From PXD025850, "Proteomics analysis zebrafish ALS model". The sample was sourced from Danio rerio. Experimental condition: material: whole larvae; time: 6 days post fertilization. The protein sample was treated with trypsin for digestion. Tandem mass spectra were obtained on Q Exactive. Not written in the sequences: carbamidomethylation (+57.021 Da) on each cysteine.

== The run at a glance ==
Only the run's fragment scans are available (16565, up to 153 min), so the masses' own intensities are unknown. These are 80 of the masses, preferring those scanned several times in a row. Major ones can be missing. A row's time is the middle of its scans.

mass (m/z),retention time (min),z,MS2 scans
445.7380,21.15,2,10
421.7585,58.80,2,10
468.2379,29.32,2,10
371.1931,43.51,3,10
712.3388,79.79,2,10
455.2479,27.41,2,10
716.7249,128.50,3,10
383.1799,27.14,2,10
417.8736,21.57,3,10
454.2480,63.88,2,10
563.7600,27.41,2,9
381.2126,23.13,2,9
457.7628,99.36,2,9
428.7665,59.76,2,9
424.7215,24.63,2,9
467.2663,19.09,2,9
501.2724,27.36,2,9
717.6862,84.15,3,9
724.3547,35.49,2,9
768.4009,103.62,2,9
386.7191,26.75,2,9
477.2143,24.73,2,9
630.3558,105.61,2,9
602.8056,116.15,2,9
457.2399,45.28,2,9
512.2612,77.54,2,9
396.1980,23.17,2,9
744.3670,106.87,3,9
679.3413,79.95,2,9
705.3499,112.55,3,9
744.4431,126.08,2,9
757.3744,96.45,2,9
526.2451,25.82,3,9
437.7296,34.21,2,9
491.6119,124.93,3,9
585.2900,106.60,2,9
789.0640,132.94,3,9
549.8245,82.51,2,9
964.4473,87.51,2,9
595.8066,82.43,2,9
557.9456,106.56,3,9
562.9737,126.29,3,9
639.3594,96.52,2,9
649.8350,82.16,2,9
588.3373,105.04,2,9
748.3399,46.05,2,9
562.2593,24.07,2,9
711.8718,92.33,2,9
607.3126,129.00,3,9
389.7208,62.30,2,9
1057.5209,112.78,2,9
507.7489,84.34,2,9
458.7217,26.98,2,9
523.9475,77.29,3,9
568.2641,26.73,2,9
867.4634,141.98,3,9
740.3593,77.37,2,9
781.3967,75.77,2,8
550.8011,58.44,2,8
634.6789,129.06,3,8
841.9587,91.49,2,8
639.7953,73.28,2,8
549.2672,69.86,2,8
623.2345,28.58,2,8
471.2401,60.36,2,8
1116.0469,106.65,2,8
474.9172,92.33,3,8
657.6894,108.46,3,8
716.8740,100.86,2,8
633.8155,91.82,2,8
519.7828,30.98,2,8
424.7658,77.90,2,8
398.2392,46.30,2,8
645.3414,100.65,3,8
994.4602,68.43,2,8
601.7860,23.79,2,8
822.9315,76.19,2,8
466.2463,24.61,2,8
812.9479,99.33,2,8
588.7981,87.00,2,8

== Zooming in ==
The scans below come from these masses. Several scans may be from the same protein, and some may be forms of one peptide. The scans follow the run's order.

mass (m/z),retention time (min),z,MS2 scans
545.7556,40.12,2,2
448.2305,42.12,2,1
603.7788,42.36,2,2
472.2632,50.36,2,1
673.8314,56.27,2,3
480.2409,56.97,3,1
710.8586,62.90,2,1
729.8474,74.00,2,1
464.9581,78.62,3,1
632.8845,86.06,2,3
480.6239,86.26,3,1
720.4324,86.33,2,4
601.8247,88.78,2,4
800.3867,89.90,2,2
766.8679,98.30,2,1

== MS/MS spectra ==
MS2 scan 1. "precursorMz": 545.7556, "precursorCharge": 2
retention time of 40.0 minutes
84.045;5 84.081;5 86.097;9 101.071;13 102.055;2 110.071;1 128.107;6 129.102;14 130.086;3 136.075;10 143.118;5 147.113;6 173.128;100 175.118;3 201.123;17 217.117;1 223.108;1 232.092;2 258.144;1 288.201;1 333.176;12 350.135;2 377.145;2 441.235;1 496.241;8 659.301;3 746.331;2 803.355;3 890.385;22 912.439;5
Possible peptides:
1) ISSGYSGEYK, probability 90%
From: Cell adhesion molecule CEACAM5-like isoform X1 (si:dkey-27j5.8, A0AC58FZ34)
Marked peaks: 173.128: a2; 890.385: y8; 201.123: b2; 129.102: y1-H2O; 136.075: Y immonium; 86.097: L/I immonium; 496.241: y4; 147.113: y1; 84.081: K-NH3 immonium; 84.045: E-H2O immonium; 130.086: y1-NH3; 803.355: y7; 746.331: y6; 350.135: internal GEY; 232.092: internal SSG; 102.055: E immonium

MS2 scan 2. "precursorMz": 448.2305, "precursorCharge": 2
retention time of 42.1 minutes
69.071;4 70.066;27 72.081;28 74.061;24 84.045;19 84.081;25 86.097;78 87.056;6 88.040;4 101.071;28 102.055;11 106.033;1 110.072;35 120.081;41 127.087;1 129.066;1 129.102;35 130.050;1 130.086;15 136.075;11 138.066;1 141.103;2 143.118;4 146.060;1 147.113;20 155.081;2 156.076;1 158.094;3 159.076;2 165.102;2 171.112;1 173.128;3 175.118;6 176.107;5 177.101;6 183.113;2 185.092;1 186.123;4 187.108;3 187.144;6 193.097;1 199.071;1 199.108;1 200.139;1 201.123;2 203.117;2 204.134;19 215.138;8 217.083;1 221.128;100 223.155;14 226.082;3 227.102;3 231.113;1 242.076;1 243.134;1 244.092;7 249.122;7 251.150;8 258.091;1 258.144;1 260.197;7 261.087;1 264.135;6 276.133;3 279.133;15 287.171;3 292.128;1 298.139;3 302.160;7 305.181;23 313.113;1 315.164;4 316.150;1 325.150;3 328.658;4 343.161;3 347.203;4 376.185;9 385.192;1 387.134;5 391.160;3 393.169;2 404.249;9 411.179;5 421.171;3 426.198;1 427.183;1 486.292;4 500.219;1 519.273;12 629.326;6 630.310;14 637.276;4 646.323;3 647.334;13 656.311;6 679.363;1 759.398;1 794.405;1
Possible peptides:
1) TFQDVTGK, probability 99%
From: Uncharacterized protein LOC619255 precursor (cndp1, A0A8M1P6T9)
Marked peaks: 221.128: a2; 120.081: F immonium; 129.102: y1-H2O; 101.071: Q immonium; 72.081: V immonium; 84.081: K-NH3 immonium; 74.061: a1; 305.181: y3; 147.113: y1; 204.134: y2; 84.045: Q-NH3 immonium; 130.086: y1-NH3; 630.310: y6-NH3; 647.334: y6; 519.273: y5; 404.249: y4; 249.122: b2; 244.092: internal QD; 629.326: y6-H2O; 88.040: D immonium; 315.164: y6-H2O++; 186.123: y2-H2O; 187.108: y2-NH3; 173.128: internal VT-CO; 276.133: internal FQ; 287.171: y3-H2O; 298.139: internal DVT-H2O; 343.161: internal QDV; 391.160: internal FQD; 183.113: internal VT-H2O; 201.123: internal VT; 159.076: internal TG; 794.405: y7; 231.113: b2-H2O; 316.150: internal DVT; 258.144: internal VTG

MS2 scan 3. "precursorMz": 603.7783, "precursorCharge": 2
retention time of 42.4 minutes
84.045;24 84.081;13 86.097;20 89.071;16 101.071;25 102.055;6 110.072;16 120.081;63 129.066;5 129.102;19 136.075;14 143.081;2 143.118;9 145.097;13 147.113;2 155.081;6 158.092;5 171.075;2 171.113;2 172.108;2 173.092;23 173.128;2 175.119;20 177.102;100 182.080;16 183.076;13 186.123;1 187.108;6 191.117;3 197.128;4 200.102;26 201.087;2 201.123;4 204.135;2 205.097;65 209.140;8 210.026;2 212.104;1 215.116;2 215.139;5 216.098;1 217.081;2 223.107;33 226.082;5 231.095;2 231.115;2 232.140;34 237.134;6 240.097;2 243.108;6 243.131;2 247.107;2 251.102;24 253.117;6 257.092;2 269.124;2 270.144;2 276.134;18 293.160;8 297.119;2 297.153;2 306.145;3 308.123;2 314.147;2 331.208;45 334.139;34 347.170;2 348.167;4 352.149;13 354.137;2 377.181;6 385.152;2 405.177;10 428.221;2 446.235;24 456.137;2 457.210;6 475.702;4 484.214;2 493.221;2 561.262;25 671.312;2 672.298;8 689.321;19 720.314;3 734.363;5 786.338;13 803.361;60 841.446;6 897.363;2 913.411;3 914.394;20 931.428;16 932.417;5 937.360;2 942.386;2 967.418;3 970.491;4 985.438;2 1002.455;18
Possible peptides:
1) GFAQNQDDVGR, probability 99%
From: Probable serine carboxypeptidase CPVL (cpvl, Q7ZU43)
Marked peaks: 177.102: a2; 205.097: b2; 120.081: F immonium; 803.361: y7; 331.208: y3; 232.140: y2; 200.102: internal AQ; 101.071: Q immonium; 561.262: y5; 446.235: y4; 84.045: Q-NH3 immonium; 175.119: y1; 914.394: y8-NH3; 689.321: y6; 276.134: b3; 1002.455: y9; 931.428: y8; 786.338: y7-NH3; 672.298: y6-NH3; 457.210: y8-H2O++; 243.108: internal QN; 158.092: y1-NH3; 913.411: y8-H2O; 671.312: y6-H2O; 172.108: internal AQ-CO; 347.170: internal FAQ; 215.116: y2-NH3; 985.438: y9-NH3; 314.147: internal AQN; 493.221: y9-NH3++; 428.221: y4-H2O

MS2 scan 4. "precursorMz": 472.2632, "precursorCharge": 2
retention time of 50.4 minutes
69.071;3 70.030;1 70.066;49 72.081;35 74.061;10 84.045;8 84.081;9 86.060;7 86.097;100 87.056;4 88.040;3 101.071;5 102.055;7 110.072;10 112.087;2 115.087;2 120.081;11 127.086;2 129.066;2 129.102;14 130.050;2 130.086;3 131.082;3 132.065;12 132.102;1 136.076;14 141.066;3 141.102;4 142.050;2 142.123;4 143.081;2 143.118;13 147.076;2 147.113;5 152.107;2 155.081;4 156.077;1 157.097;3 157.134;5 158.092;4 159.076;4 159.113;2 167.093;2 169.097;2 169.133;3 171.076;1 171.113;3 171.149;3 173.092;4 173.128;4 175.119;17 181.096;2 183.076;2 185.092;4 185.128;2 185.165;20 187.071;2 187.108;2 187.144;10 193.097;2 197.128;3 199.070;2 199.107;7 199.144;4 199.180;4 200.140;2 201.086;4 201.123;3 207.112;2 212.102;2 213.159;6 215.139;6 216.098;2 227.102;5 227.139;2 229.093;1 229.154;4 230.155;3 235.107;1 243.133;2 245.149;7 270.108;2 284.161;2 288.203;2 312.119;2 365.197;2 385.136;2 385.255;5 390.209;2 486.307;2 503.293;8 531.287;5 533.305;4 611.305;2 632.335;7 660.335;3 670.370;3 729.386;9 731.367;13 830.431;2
Possible peptides:
1) LTPELNTR, probability 99%
From: Glutamate receptor, metabotropic 2b (grm2b, E7F7E9)
Marked peaks: 86.097: L/I immonium; 70.066: P immonium; 175.119: y1; 74.061: T immonium; 187.144: a2; 729.386: y6; 503.293: y4; 84.045: E-H2O immonium; 102.055: E immonium; 632.335: y5; 215.139: b2; 87.056: N immonium; 158.092: y1-NH3; 197.128: b2-H2O; 112.087: R-NH3 immonium; 390.209: y3; 365.197: y6++; 830.431: y7

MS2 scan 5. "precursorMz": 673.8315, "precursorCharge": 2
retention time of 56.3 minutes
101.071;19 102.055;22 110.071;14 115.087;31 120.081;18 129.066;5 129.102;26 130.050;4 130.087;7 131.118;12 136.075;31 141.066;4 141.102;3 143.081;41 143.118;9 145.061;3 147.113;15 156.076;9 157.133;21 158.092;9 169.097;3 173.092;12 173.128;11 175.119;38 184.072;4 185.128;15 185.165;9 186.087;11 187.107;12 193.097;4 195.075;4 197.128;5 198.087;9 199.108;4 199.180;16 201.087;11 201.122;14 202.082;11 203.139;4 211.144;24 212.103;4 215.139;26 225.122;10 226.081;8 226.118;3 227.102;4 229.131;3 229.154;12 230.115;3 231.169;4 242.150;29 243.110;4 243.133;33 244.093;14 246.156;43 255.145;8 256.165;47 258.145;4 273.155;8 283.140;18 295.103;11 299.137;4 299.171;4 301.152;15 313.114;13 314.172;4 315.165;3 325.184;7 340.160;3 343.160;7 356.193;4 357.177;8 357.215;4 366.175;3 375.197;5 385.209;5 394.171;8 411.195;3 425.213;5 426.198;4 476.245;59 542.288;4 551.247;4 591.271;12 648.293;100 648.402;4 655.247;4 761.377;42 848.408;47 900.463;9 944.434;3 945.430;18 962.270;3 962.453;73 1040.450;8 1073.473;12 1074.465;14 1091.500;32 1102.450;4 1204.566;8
Possible peptides:
1) AALENSLGDTEAR, probability 99%
From: Keratin 94 (krt94, Q05AL9) (or a close relative)
Marked peaks: 648.293: y6; 962.453: y9; 476.245: y4; 256.165: b3; 848.408: y8; 246.156: y2; 761.377: y7; 143.081: b2; 175.119: y1; 243.133: internal LE; 1091.500: y10; 115.087: a2; 215.139: internal LE-CO; 102.055: E immonium; 157.133: internal AL-CO; 945.430: y9-NH3; 185.128: internal AL; 201.122: internal SL; 1074.465: y10-NH3; 244.093: internal EN; 173.092: internal EA-CO; 591.271: y5; 201.087: internal EA; 173.128: internal SL-CO; 202.082: internal NS; 225.122: internal LE-H2O; 158.092: y1-NH3; 226.081: internal EN-H2O; 357.177: internal LEN; 385.209: b4; 375.197: y3; 184.072: internal NS-H2O; 314.172: internal ALE; 258.145: internal SLG; 357.215: a4; 229.131: y2-NH3; 944.434: y9-H2O; 315.165: internal NSL

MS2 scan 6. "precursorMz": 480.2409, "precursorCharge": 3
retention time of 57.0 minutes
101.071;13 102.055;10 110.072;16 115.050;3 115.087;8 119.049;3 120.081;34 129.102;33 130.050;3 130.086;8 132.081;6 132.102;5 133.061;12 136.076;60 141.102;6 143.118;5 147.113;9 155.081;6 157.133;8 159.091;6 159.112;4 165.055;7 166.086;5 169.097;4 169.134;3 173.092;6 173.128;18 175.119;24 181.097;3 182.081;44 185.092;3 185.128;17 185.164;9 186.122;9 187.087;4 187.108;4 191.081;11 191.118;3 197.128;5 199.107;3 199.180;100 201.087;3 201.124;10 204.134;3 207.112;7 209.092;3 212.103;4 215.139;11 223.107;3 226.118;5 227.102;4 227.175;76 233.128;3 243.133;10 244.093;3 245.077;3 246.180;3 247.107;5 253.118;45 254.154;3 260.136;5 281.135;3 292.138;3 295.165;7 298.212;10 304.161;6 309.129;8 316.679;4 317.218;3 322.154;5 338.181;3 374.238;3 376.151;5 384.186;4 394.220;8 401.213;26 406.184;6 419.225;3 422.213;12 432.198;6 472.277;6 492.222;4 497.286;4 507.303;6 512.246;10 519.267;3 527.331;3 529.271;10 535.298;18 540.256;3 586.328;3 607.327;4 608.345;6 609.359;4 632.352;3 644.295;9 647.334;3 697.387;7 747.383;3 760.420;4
Possible peptides:
1) GGGHILPYDQPER, probability 99%
From: Probable serine carboxypeptidase CPVL (cpvl, Q7ZU43)
Marked peaks: 136.076: Y immonium; 401.213: y3; 175.119: y1; 535.298: b6; 110.072: H immonium; 101.071: Q immonium; 422.213: b5; 102.055: E immonium; 512.246: y4-NH3; 529.271: y4; 644.295: y5; 309.129: b4; 394.220: a5; 304.161: y2; 507.303: a6; 376.151: internal PYD; 316.679: b7++; 384.186: y3-NH3; 281.135: a4; 115.050: b2; 632.352: b7

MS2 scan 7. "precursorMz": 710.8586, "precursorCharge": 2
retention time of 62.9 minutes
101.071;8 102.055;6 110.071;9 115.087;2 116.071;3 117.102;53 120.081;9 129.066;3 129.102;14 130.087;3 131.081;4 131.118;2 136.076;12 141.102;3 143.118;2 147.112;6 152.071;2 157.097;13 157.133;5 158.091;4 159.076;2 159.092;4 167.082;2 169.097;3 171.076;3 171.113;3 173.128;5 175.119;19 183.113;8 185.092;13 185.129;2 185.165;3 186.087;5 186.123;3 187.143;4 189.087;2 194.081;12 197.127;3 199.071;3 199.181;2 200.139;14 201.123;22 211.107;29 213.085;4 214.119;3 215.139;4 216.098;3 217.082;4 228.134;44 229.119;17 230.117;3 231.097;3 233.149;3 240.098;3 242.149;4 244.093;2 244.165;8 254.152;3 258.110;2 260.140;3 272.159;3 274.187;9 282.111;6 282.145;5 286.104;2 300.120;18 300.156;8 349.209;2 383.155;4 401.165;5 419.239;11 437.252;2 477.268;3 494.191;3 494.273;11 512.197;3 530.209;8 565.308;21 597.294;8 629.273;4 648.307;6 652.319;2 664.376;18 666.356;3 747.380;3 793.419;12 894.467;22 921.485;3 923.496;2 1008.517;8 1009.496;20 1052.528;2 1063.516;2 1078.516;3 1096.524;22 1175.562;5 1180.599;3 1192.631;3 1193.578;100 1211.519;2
Possible peptides:
1) VQPSDTEVAGYVR, probability 99%
From: Probable serine carboxypeptidase CPVL (cpvl, Q7ZU43)
Marked peaks: 1193.578: y11; 228.134: b2; 211.107: b2-NH3; 201.123: internal EV-CO; 894.467: y8; 1096.524: y10; 565.308: y5; 1009.496: y9; 175.119: y1; 300.120: internal PSD; 664.376: y6; 229.119: internal EV; 200.139: a2; 157.097: internal PS-CO; 185.092: internal PS; 136.076: Y immonium; 793.419: y7; 419.239: y3-H2O; 494.273: y4; 274.187: y2; 597.294: y11++; 300.156: internal EVA; 530.209: internal PSDTE; 101.071: Q immonium; 102.055: E immonium; 401.165: internal PSDT; 282.145: internal EVA-H2O; 1175.562: y11-H2O; 629.273: internal PSDTEV; 217.082: internal DT; 158.091: y1-NH3; 213.085: internal TE-H2O; 231.097: internal TE; 199.071: internal DT-H2O; 129.066: internal AG; 1078.516: y10-H2O; 171.113: internal VA; 652.319: y12-H2O++; 143.118: internal VA-CO; 167.082: internal PS-H2O; 189.087: internal DT-CO; 437.252: y3

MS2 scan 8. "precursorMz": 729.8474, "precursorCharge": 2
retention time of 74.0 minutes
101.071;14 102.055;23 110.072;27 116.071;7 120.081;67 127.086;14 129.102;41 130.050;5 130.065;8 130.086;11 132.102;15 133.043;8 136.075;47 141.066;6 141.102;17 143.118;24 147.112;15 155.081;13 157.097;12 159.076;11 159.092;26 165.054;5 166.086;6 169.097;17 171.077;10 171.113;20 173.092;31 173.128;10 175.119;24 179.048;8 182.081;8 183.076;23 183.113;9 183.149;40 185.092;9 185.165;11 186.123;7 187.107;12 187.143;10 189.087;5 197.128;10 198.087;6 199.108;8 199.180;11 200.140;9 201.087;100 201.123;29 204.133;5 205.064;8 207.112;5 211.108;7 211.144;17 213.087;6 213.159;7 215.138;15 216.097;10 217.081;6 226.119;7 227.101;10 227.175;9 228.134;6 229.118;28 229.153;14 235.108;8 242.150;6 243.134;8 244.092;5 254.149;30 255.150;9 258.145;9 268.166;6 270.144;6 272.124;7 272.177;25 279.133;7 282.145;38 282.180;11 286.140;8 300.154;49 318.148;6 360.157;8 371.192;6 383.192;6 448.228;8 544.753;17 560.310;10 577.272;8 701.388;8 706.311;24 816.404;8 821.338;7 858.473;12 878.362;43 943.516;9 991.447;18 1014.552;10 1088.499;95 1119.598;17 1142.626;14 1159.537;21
Possible peptides:
1) EAVAPLGDEEWSR, probability 99%
From: Uncharacterized protein LOC619255 precursor (cndp1, A0A8M1P6T9)
Marked peaks: 201.087: b2; 1088.499: y9; 300.154: b3; 878.362: y7; 282.145: b3-H2O; 173.092: a2; 159.092: W immonium; 175.119: y1; 706.311: y5; 102.055: a1; 183.076: b2-H2O; 1159.537: y10; 991.447: y8; 544.753: y9++; 282.180: internal APL; 448.228: y3; 577.272: y4; 286.140: internal LGD; 821.338: y6; 268.166: internal VAP; 383.192: internal PLGD; 371.192: b4; 242.150: internal AVA

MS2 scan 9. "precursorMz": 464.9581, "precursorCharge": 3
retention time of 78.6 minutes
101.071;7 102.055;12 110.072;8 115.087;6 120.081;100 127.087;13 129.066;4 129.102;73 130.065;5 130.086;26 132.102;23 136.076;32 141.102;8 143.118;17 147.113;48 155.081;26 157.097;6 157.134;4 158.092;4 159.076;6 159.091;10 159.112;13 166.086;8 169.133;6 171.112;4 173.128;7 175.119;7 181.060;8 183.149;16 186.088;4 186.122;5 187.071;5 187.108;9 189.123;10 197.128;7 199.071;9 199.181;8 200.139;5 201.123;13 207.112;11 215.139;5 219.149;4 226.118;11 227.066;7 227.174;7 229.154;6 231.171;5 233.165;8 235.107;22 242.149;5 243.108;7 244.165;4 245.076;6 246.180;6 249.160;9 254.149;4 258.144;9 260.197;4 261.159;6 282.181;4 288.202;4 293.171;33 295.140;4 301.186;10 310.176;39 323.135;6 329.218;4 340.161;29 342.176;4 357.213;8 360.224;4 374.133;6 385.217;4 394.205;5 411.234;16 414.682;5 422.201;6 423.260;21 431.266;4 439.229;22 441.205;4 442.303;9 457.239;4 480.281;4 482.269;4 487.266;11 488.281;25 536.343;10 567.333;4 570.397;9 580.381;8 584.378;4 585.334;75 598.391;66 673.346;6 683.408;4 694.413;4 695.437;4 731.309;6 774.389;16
Possible peptides:
1) KLSLVGPLPGANVK, probability 99%
From: Probable serine carboxypeptidase CPVL (cpvl, Q7ZU43)
Marked peaks: 585.334: y6; 129.102: y1-H2O; 598.391: b6; 147.113: y1; 293.171: y6++; 340.161: internal PGAN; 130.086: y1-NH3; 488.281: y5; 439.229: internal PGANV; 226.118: internal PGA; 442.303: b4; 570.397: a6; 580.381: b6-H2O; 357.213: internal SLVG; 243.108: internal GAN; 246.180: y2; 229.154: y2-NH3; 342.176: internal GANV; 567.333: y12-H2O++; 329.218: b3; 254.149: internal VGP; 360.224: y3

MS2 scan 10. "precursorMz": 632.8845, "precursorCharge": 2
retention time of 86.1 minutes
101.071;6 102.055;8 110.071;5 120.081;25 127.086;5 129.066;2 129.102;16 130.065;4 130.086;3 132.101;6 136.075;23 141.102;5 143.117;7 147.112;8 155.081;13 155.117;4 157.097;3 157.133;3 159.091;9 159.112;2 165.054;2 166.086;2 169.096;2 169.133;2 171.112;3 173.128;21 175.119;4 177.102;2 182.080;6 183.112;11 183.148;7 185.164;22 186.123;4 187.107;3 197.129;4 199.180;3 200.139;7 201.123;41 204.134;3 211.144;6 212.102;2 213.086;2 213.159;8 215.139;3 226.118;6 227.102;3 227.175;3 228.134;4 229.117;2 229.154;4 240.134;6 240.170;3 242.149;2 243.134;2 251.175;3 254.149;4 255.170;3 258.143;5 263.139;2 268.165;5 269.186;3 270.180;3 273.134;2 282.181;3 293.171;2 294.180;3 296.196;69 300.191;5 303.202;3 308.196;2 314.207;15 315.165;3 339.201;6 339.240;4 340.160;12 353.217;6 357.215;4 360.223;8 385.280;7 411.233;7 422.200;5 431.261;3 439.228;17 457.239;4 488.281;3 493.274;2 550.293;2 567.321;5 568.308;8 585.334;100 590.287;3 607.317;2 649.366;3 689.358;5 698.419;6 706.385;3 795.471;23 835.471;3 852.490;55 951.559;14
Against scan 9, this peptide measures about 128.10 Da lighter. Shared peaks include that scan's y1, y3, y5, y6 and y6++. Moved by the same mass: that scan's b3 to 201.123 (b2 here), b4 to 314.207 (b3 here).
Possible peptides:
1) LSLVGPLPGANVK, probability 99%
From: Probable serine carboxypeptidase CPVL (cpvl, Q7ZU43)
Marked peaks: 585.334: y6; 296.196: b3-H2O; 852.490: y9; 201.123: b2; 795.471: y8; 185.164: internal LV-CO; 173.128: a2; 439.228: internal PGANV; 129.102: y1-H2O; 314.207: b3; 951.559: y10; 155.081: internal GP; 340.160: internal PGAN; 183.112: b2-H2O; 568.308: y6-NH3; 360.223: y3; 147.112: y1; 213.159: internal LV; 183.148: internal PL-CO; 339.201: internal LPGA; 226.118: internal PGA; 211.144: internal PL; 101.071: internal GA-CO; 698.419: y7; 268.165: internal GPL; 300.191: internal SLV; 127.086: internal GP-CO; 229.154: y2-NH3; 357.215: internal SLVG; 254.149: internal VGP; 270.180: internal LVG; 431.261: y4; 130.086: y1-NH3; 488.281: y5; 282.181: internal SLV-H2O; 835.471: y9-NH3; 157.097: internal VG; 550.293: internal PLPGAN; 293.171: y6++; 129.066: internal GA; 308.196: internal PLP

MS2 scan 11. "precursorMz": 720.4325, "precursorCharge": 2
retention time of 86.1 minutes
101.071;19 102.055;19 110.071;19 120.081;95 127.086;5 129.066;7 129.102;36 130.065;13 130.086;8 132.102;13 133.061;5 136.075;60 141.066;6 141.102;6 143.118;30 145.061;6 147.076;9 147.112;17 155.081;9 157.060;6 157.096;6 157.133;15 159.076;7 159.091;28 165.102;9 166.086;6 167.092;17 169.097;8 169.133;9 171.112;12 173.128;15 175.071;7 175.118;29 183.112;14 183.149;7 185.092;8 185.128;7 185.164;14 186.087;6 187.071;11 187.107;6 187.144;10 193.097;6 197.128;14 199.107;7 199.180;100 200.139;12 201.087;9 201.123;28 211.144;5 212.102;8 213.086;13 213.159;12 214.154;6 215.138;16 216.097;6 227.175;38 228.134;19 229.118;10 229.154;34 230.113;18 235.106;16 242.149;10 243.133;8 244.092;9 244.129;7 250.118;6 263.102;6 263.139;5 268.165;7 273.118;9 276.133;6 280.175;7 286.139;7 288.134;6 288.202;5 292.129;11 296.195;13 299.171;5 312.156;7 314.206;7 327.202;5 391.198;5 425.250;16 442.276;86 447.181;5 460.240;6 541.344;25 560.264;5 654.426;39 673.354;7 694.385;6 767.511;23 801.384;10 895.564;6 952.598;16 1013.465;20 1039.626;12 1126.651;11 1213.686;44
Possible peptides:
1) LISSSGQILVPGIR, probability 99%
From: Uncharacterized protein LOC619255 precursor (cndp1, A0A8M1P6T9)
Marked peaks: 199.180: a2; 442.276: y4; 1213.686: y12; 654.426: y6; 227.175: b2; 175.118: y1; 541.344: y5; 767.511: y7; 101.071: Q immonium; 952.598: y9; 425.250: y4-NH3; 296.195: b3-H2O; 1039.626: y10; 1126.651: y11; 273.118: internal SGQ; 314.206: b3; 673.354: b7; 268.165: internal PGI; 895.564: y8; 299.171: internal GQI; 288.202: y2

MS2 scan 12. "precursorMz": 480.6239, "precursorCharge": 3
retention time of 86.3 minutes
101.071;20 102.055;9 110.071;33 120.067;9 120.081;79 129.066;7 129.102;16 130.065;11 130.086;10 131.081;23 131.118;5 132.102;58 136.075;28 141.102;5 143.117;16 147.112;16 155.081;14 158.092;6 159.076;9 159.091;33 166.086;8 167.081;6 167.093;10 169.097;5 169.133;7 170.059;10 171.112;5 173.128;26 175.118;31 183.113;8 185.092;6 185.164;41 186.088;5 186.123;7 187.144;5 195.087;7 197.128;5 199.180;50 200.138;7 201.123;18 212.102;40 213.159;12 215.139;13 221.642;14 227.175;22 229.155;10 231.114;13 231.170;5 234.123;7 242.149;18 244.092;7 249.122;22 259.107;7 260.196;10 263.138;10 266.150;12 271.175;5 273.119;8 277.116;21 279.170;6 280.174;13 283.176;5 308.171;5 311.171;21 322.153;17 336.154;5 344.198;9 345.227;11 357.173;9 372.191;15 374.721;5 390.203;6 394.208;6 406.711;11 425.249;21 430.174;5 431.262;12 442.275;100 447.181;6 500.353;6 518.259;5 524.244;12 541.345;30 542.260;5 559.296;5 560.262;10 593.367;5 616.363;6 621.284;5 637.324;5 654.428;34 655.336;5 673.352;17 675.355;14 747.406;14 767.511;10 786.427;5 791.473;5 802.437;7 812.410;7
Same neutral mass as scan 11, at another charge and at about the same time. Shared peaks include scan 11's b2, b7, y1, y4, y5, y6 and y7.
Possible peptides:
1) LISSSGQILVPGIR, probability 99%
From: Uncharacterized protein LOC619255 precursor (cndp1, A0A8M1P6T9)
Marked peaks: 442.275: y4; 199.180: a2; 654.428: y6; 175.118: y1; 541.345: y5; 227.175: b2; 425.249: y4-NH3; 101.071: Q immonium; 673.352: b7; 221.642: y4++; 345.227: y3; 767.511: y7; 273.119: internal SGQ; 158.092: y1-NH3; 655.336: b7-H2O; 786.427: b8; 271.175: y5++

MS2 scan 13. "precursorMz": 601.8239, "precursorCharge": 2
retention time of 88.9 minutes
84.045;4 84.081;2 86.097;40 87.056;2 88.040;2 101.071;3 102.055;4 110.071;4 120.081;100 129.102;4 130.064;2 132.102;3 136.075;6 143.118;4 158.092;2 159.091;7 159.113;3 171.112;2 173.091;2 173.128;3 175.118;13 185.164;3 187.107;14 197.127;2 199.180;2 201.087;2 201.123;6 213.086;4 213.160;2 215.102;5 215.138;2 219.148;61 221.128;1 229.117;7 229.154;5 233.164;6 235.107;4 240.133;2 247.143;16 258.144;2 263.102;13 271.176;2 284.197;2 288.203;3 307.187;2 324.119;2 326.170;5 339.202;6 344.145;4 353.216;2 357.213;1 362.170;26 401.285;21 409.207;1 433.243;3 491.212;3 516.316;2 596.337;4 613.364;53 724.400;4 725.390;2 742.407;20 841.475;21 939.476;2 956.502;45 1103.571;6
Possible peptides:
1) VFDVEPDLIR, probability 99%
From: Uncharacterized protein LOC619255 precursor (cndp1, A0A8M1P6T9)
Marked peaks: 120.081: F immonium; 219.148: a2; 613.364: y5; 956.502: y8; 86.097: L/I immonium; 362.170: b3; 841.475: y7; 401.285: y3; 742.407: y6; 247.143: b2; 187.107: internal DV-CO; 175.118: y1; 263.102: internal FD; 229.117: internal VE; 201.123: internal VE-CO; 1103.571: y9; 326.170: internal VEP; 215.102: internal DV; 235.107: internal FD-CO; 344.145: internal DVE; 724.400: y6-H2O; 84.045: E-H2O immonium; 596.337: y5-NH3; 102.055: E immonium; 213.086: internal PD; 288.203: y2; 491.212: internal FDVE; 516.316: y4; 939.476: y8-NH3; 158.092: y1-NH3; 271.176: y2-NH3; 307.187: y5++; 88.040: D immonium

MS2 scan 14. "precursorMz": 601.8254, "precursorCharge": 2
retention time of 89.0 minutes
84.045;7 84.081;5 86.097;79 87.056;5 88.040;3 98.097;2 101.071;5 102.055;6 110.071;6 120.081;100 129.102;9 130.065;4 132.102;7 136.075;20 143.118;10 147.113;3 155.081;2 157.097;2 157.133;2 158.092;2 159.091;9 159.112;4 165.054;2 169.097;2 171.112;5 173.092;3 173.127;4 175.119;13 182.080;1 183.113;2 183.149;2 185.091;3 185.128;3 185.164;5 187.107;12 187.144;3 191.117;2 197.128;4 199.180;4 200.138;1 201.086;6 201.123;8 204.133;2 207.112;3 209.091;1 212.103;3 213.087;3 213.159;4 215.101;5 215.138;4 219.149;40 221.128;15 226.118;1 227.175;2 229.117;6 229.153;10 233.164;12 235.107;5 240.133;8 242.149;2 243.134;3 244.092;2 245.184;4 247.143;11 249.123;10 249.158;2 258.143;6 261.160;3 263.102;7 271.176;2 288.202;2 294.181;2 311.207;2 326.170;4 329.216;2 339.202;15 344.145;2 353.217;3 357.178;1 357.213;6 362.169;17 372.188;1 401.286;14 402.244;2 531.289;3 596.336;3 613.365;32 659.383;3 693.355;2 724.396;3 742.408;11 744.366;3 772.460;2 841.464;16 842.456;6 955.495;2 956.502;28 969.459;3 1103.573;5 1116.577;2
The same precursor as scan 13 and at about the same time. The peaks in common include that scan's b3, y1, y2, y3, y5, y6, y8 and y9.
Possible peptides:
1) VFDVEPDLIR, probability 99%
From: Uncharacterized protein LOC619255 precursor (cndp1, A0A8M1P6T9)
Marked peaks: 120.081: F immonium; 86.097: L/I immonium; 219.149: a2; 613.365: y5; 956.502: y8; 362.169: b3; 401.286: y3; 175.119: y1; 187.107: internal DV-CO; 247.143: b2; 742.408: y6; 201.123: internal VE-CO; 84.045: E-H2O immonium; 263.102: internal FD; 102.055: E immonium; 229.117: internal VE; 215.101: internal DV; 1103.573: y9; 235.107: internal FD-CO; 326.170: internal VEP; 199.180: internal LI-CO; 213.087: internal PD; 185.091: internal PD-CO; 724.396: y6-H2O; 88.040: D immonium; 596.336: y5-NH3; 288.202: y2; 227.175: internal LI; 344.145: internal DVE; 158.092: y1-NH3; 271.176: y2-NH3

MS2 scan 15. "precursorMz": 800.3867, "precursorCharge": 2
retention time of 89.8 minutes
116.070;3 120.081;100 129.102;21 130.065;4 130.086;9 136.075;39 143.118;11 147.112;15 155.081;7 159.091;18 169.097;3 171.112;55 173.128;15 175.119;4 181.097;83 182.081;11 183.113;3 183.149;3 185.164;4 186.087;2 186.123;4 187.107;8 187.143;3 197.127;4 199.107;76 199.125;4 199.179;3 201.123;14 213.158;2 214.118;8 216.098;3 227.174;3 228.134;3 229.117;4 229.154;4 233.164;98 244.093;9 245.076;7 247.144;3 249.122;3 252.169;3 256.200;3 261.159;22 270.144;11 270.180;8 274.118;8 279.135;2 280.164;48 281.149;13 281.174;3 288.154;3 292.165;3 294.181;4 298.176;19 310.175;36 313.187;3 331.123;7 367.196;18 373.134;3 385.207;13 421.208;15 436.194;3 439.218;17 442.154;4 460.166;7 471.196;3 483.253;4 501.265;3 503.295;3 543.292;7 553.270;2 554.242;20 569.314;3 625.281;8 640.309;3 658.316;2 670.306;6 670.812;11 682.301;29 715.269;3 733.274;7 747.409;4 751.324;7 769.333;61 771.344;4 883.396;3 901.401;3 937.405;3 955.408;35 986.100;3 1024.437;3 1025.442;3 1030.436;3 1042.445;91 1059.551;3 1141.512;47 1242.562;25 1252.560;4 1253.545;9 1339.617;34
Possible peptides:
1) FLPTVSWSGADEYK, probability 99%
From: Probable serine carboxypeptidase CPVL (cpvl, Q7ZU43)
Marked peaks: 120.081: F immonium; 233.164: a2; 1042.445: y9; 181.097: internal PT-H2O; 199.107: internal PT; 769.333: y7; 171.112: internal PT-CO; 280.164: internal PTV-H2O; 1141.512: y10; 136.075: Y immonium; 310.175: y2; 955.408: y8; 1339.617: y12; 682.301: y6; 1242.562: y11; 261.159: b2; 129.102: y1-H2O; 554.242: y4; 298.176: internal PTV; 159.091: W immonium; 439.218: y3; 173.128: internal TV-CO; 147.112: y1; 421.208: y3-H2O; 201.123: internal TV; 385.207: internal PTVS; 270.144: internal TVS-H2O; 130.086: y1-NH3; 244.093: internal GAD; 625.281: y5; 187.107: internal VS; 274.118: internal SW; 751.324: y7-H2O; 331.123: internal SGAD; 245.076: internal DE; 670.306: y12++; 183.113: internal TV-H2O; 373.134: internal GADE; 1025.442: y9-H2O M+1; 937.405: y8-H2O; 288.154: internal TVS; 1024.437: y9-H2O; 292.165: y2-H2O; 216.098: internal SGA; 169.097: internal VS-H2O; 658.316: internal PTVSWS

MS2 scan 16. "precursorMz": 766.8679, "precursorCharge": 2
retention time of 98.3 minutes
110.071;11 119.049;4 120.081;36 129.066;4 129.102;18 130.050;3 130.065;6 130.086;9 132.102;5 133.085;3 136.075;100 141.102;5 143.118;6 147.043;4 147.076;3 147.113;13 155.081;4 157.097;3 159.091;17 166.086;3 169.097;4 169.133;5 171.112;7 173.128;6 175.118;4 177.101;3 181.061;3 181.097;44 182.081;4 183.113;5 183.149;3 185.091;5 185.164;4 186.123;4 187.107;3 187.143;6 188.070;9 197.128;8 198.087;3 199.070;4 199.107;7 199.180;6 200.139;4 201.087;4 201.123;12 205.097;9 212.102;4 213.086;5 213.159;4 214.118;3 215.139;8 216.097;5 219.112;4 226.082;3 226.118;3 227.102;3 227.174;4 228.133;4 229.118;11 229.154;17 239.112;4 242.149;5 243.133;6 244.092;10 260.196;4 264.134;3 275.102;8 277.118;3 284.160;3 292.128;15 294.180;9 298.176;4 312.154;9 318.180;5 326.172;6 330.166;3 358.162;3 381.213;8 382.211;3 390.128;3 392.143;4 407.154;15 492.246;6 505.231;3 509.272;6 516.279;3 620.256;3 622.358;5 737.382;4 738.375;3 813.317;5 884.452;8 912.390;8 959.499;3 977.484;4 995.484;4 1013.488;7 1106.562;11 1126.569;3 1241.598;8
Possible peptides:
1) YQDIEFDLQSFK, probability 99%
From: Uncharacterized protein LOC619255 precursor (cndp1, A0A8M1P6T9)
Marked peaks: 136.075: Y immonium; 120.081: F immonium; 129.102: y1-H2O; 292.128: b2; 407.154: b3; 147.113: y1; 294.180: y2; 130.086: y1-NH3; 381.213: y3; 1241.598: y10; 275.102: b2-NH3; 884.452: y7; 1013.488: y8; 492.246: y4-NH3; 509.272: y4; 622.358: y5; 737.382: y6; 995.484: y8-H2O; 392.143: internal EFD; 1126.569: y9; 358.162: internal DIE; 390.128: b3-NH3; 505.231: internal DIEF; 264.134: a2

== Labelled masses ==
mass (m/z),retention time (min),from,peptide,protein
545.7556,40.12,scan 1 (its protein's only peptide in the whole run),ISSGYSGEYK,si:dkey-27j5.8 (rests on one peptide)
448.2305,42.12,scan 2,TFQDVTGK,cndp1
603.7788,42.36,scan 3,GFAQNQDDVGR,cpvl
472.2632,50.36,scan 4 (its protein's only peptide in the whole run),LTPELNTR,grm2b (rests on one peptide)
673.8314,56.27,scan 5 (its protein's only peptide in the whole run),AALENSLGDTEAR,krt94 (or a close relative) (rests on one peptide)
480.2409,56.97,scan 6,GGGHILPYDQPER,cpvl
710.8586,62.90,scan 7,VQPSDTEVAGYVR,cpvl
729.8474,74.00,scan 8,EAVAPLGDEEWSR,cndp1
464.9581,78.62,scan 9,KLSLVGPLPGANVK,cpvl
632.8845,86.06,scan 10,LSLVGPLPGANVK,cpvl
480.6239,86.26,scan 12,LISSSGQILVPGIR,cndp1
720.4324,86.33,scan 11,LISSSGQILVPGIR,cndp1
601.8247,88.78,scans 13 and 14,VFDVEPDLIR,cndp1
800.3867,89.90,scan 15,FLPTVSWSGADEYK,cpvl
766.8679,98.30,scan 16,YQDIEFDLQSFK,cndp1

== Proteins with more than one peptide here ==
- Scans 2, 8, 11, 12, 13, 14 and 16: 5 peptides of Uncharacterized protein LOC619255 precursor (cndp1, A0A8M1P6T9). These scans cover residues 265-303, 419-428 and 438-445 of its 491 residues.
- Scans 3, 6, 7, 9, 10 and 15: 6 peptides of Probable serine carboxypeptidase CPVL (cpvl, Q7ZU43). These scans cover residues 63-76, 171-181, 403-416, 425-437 and 449-461 of its 478 residues.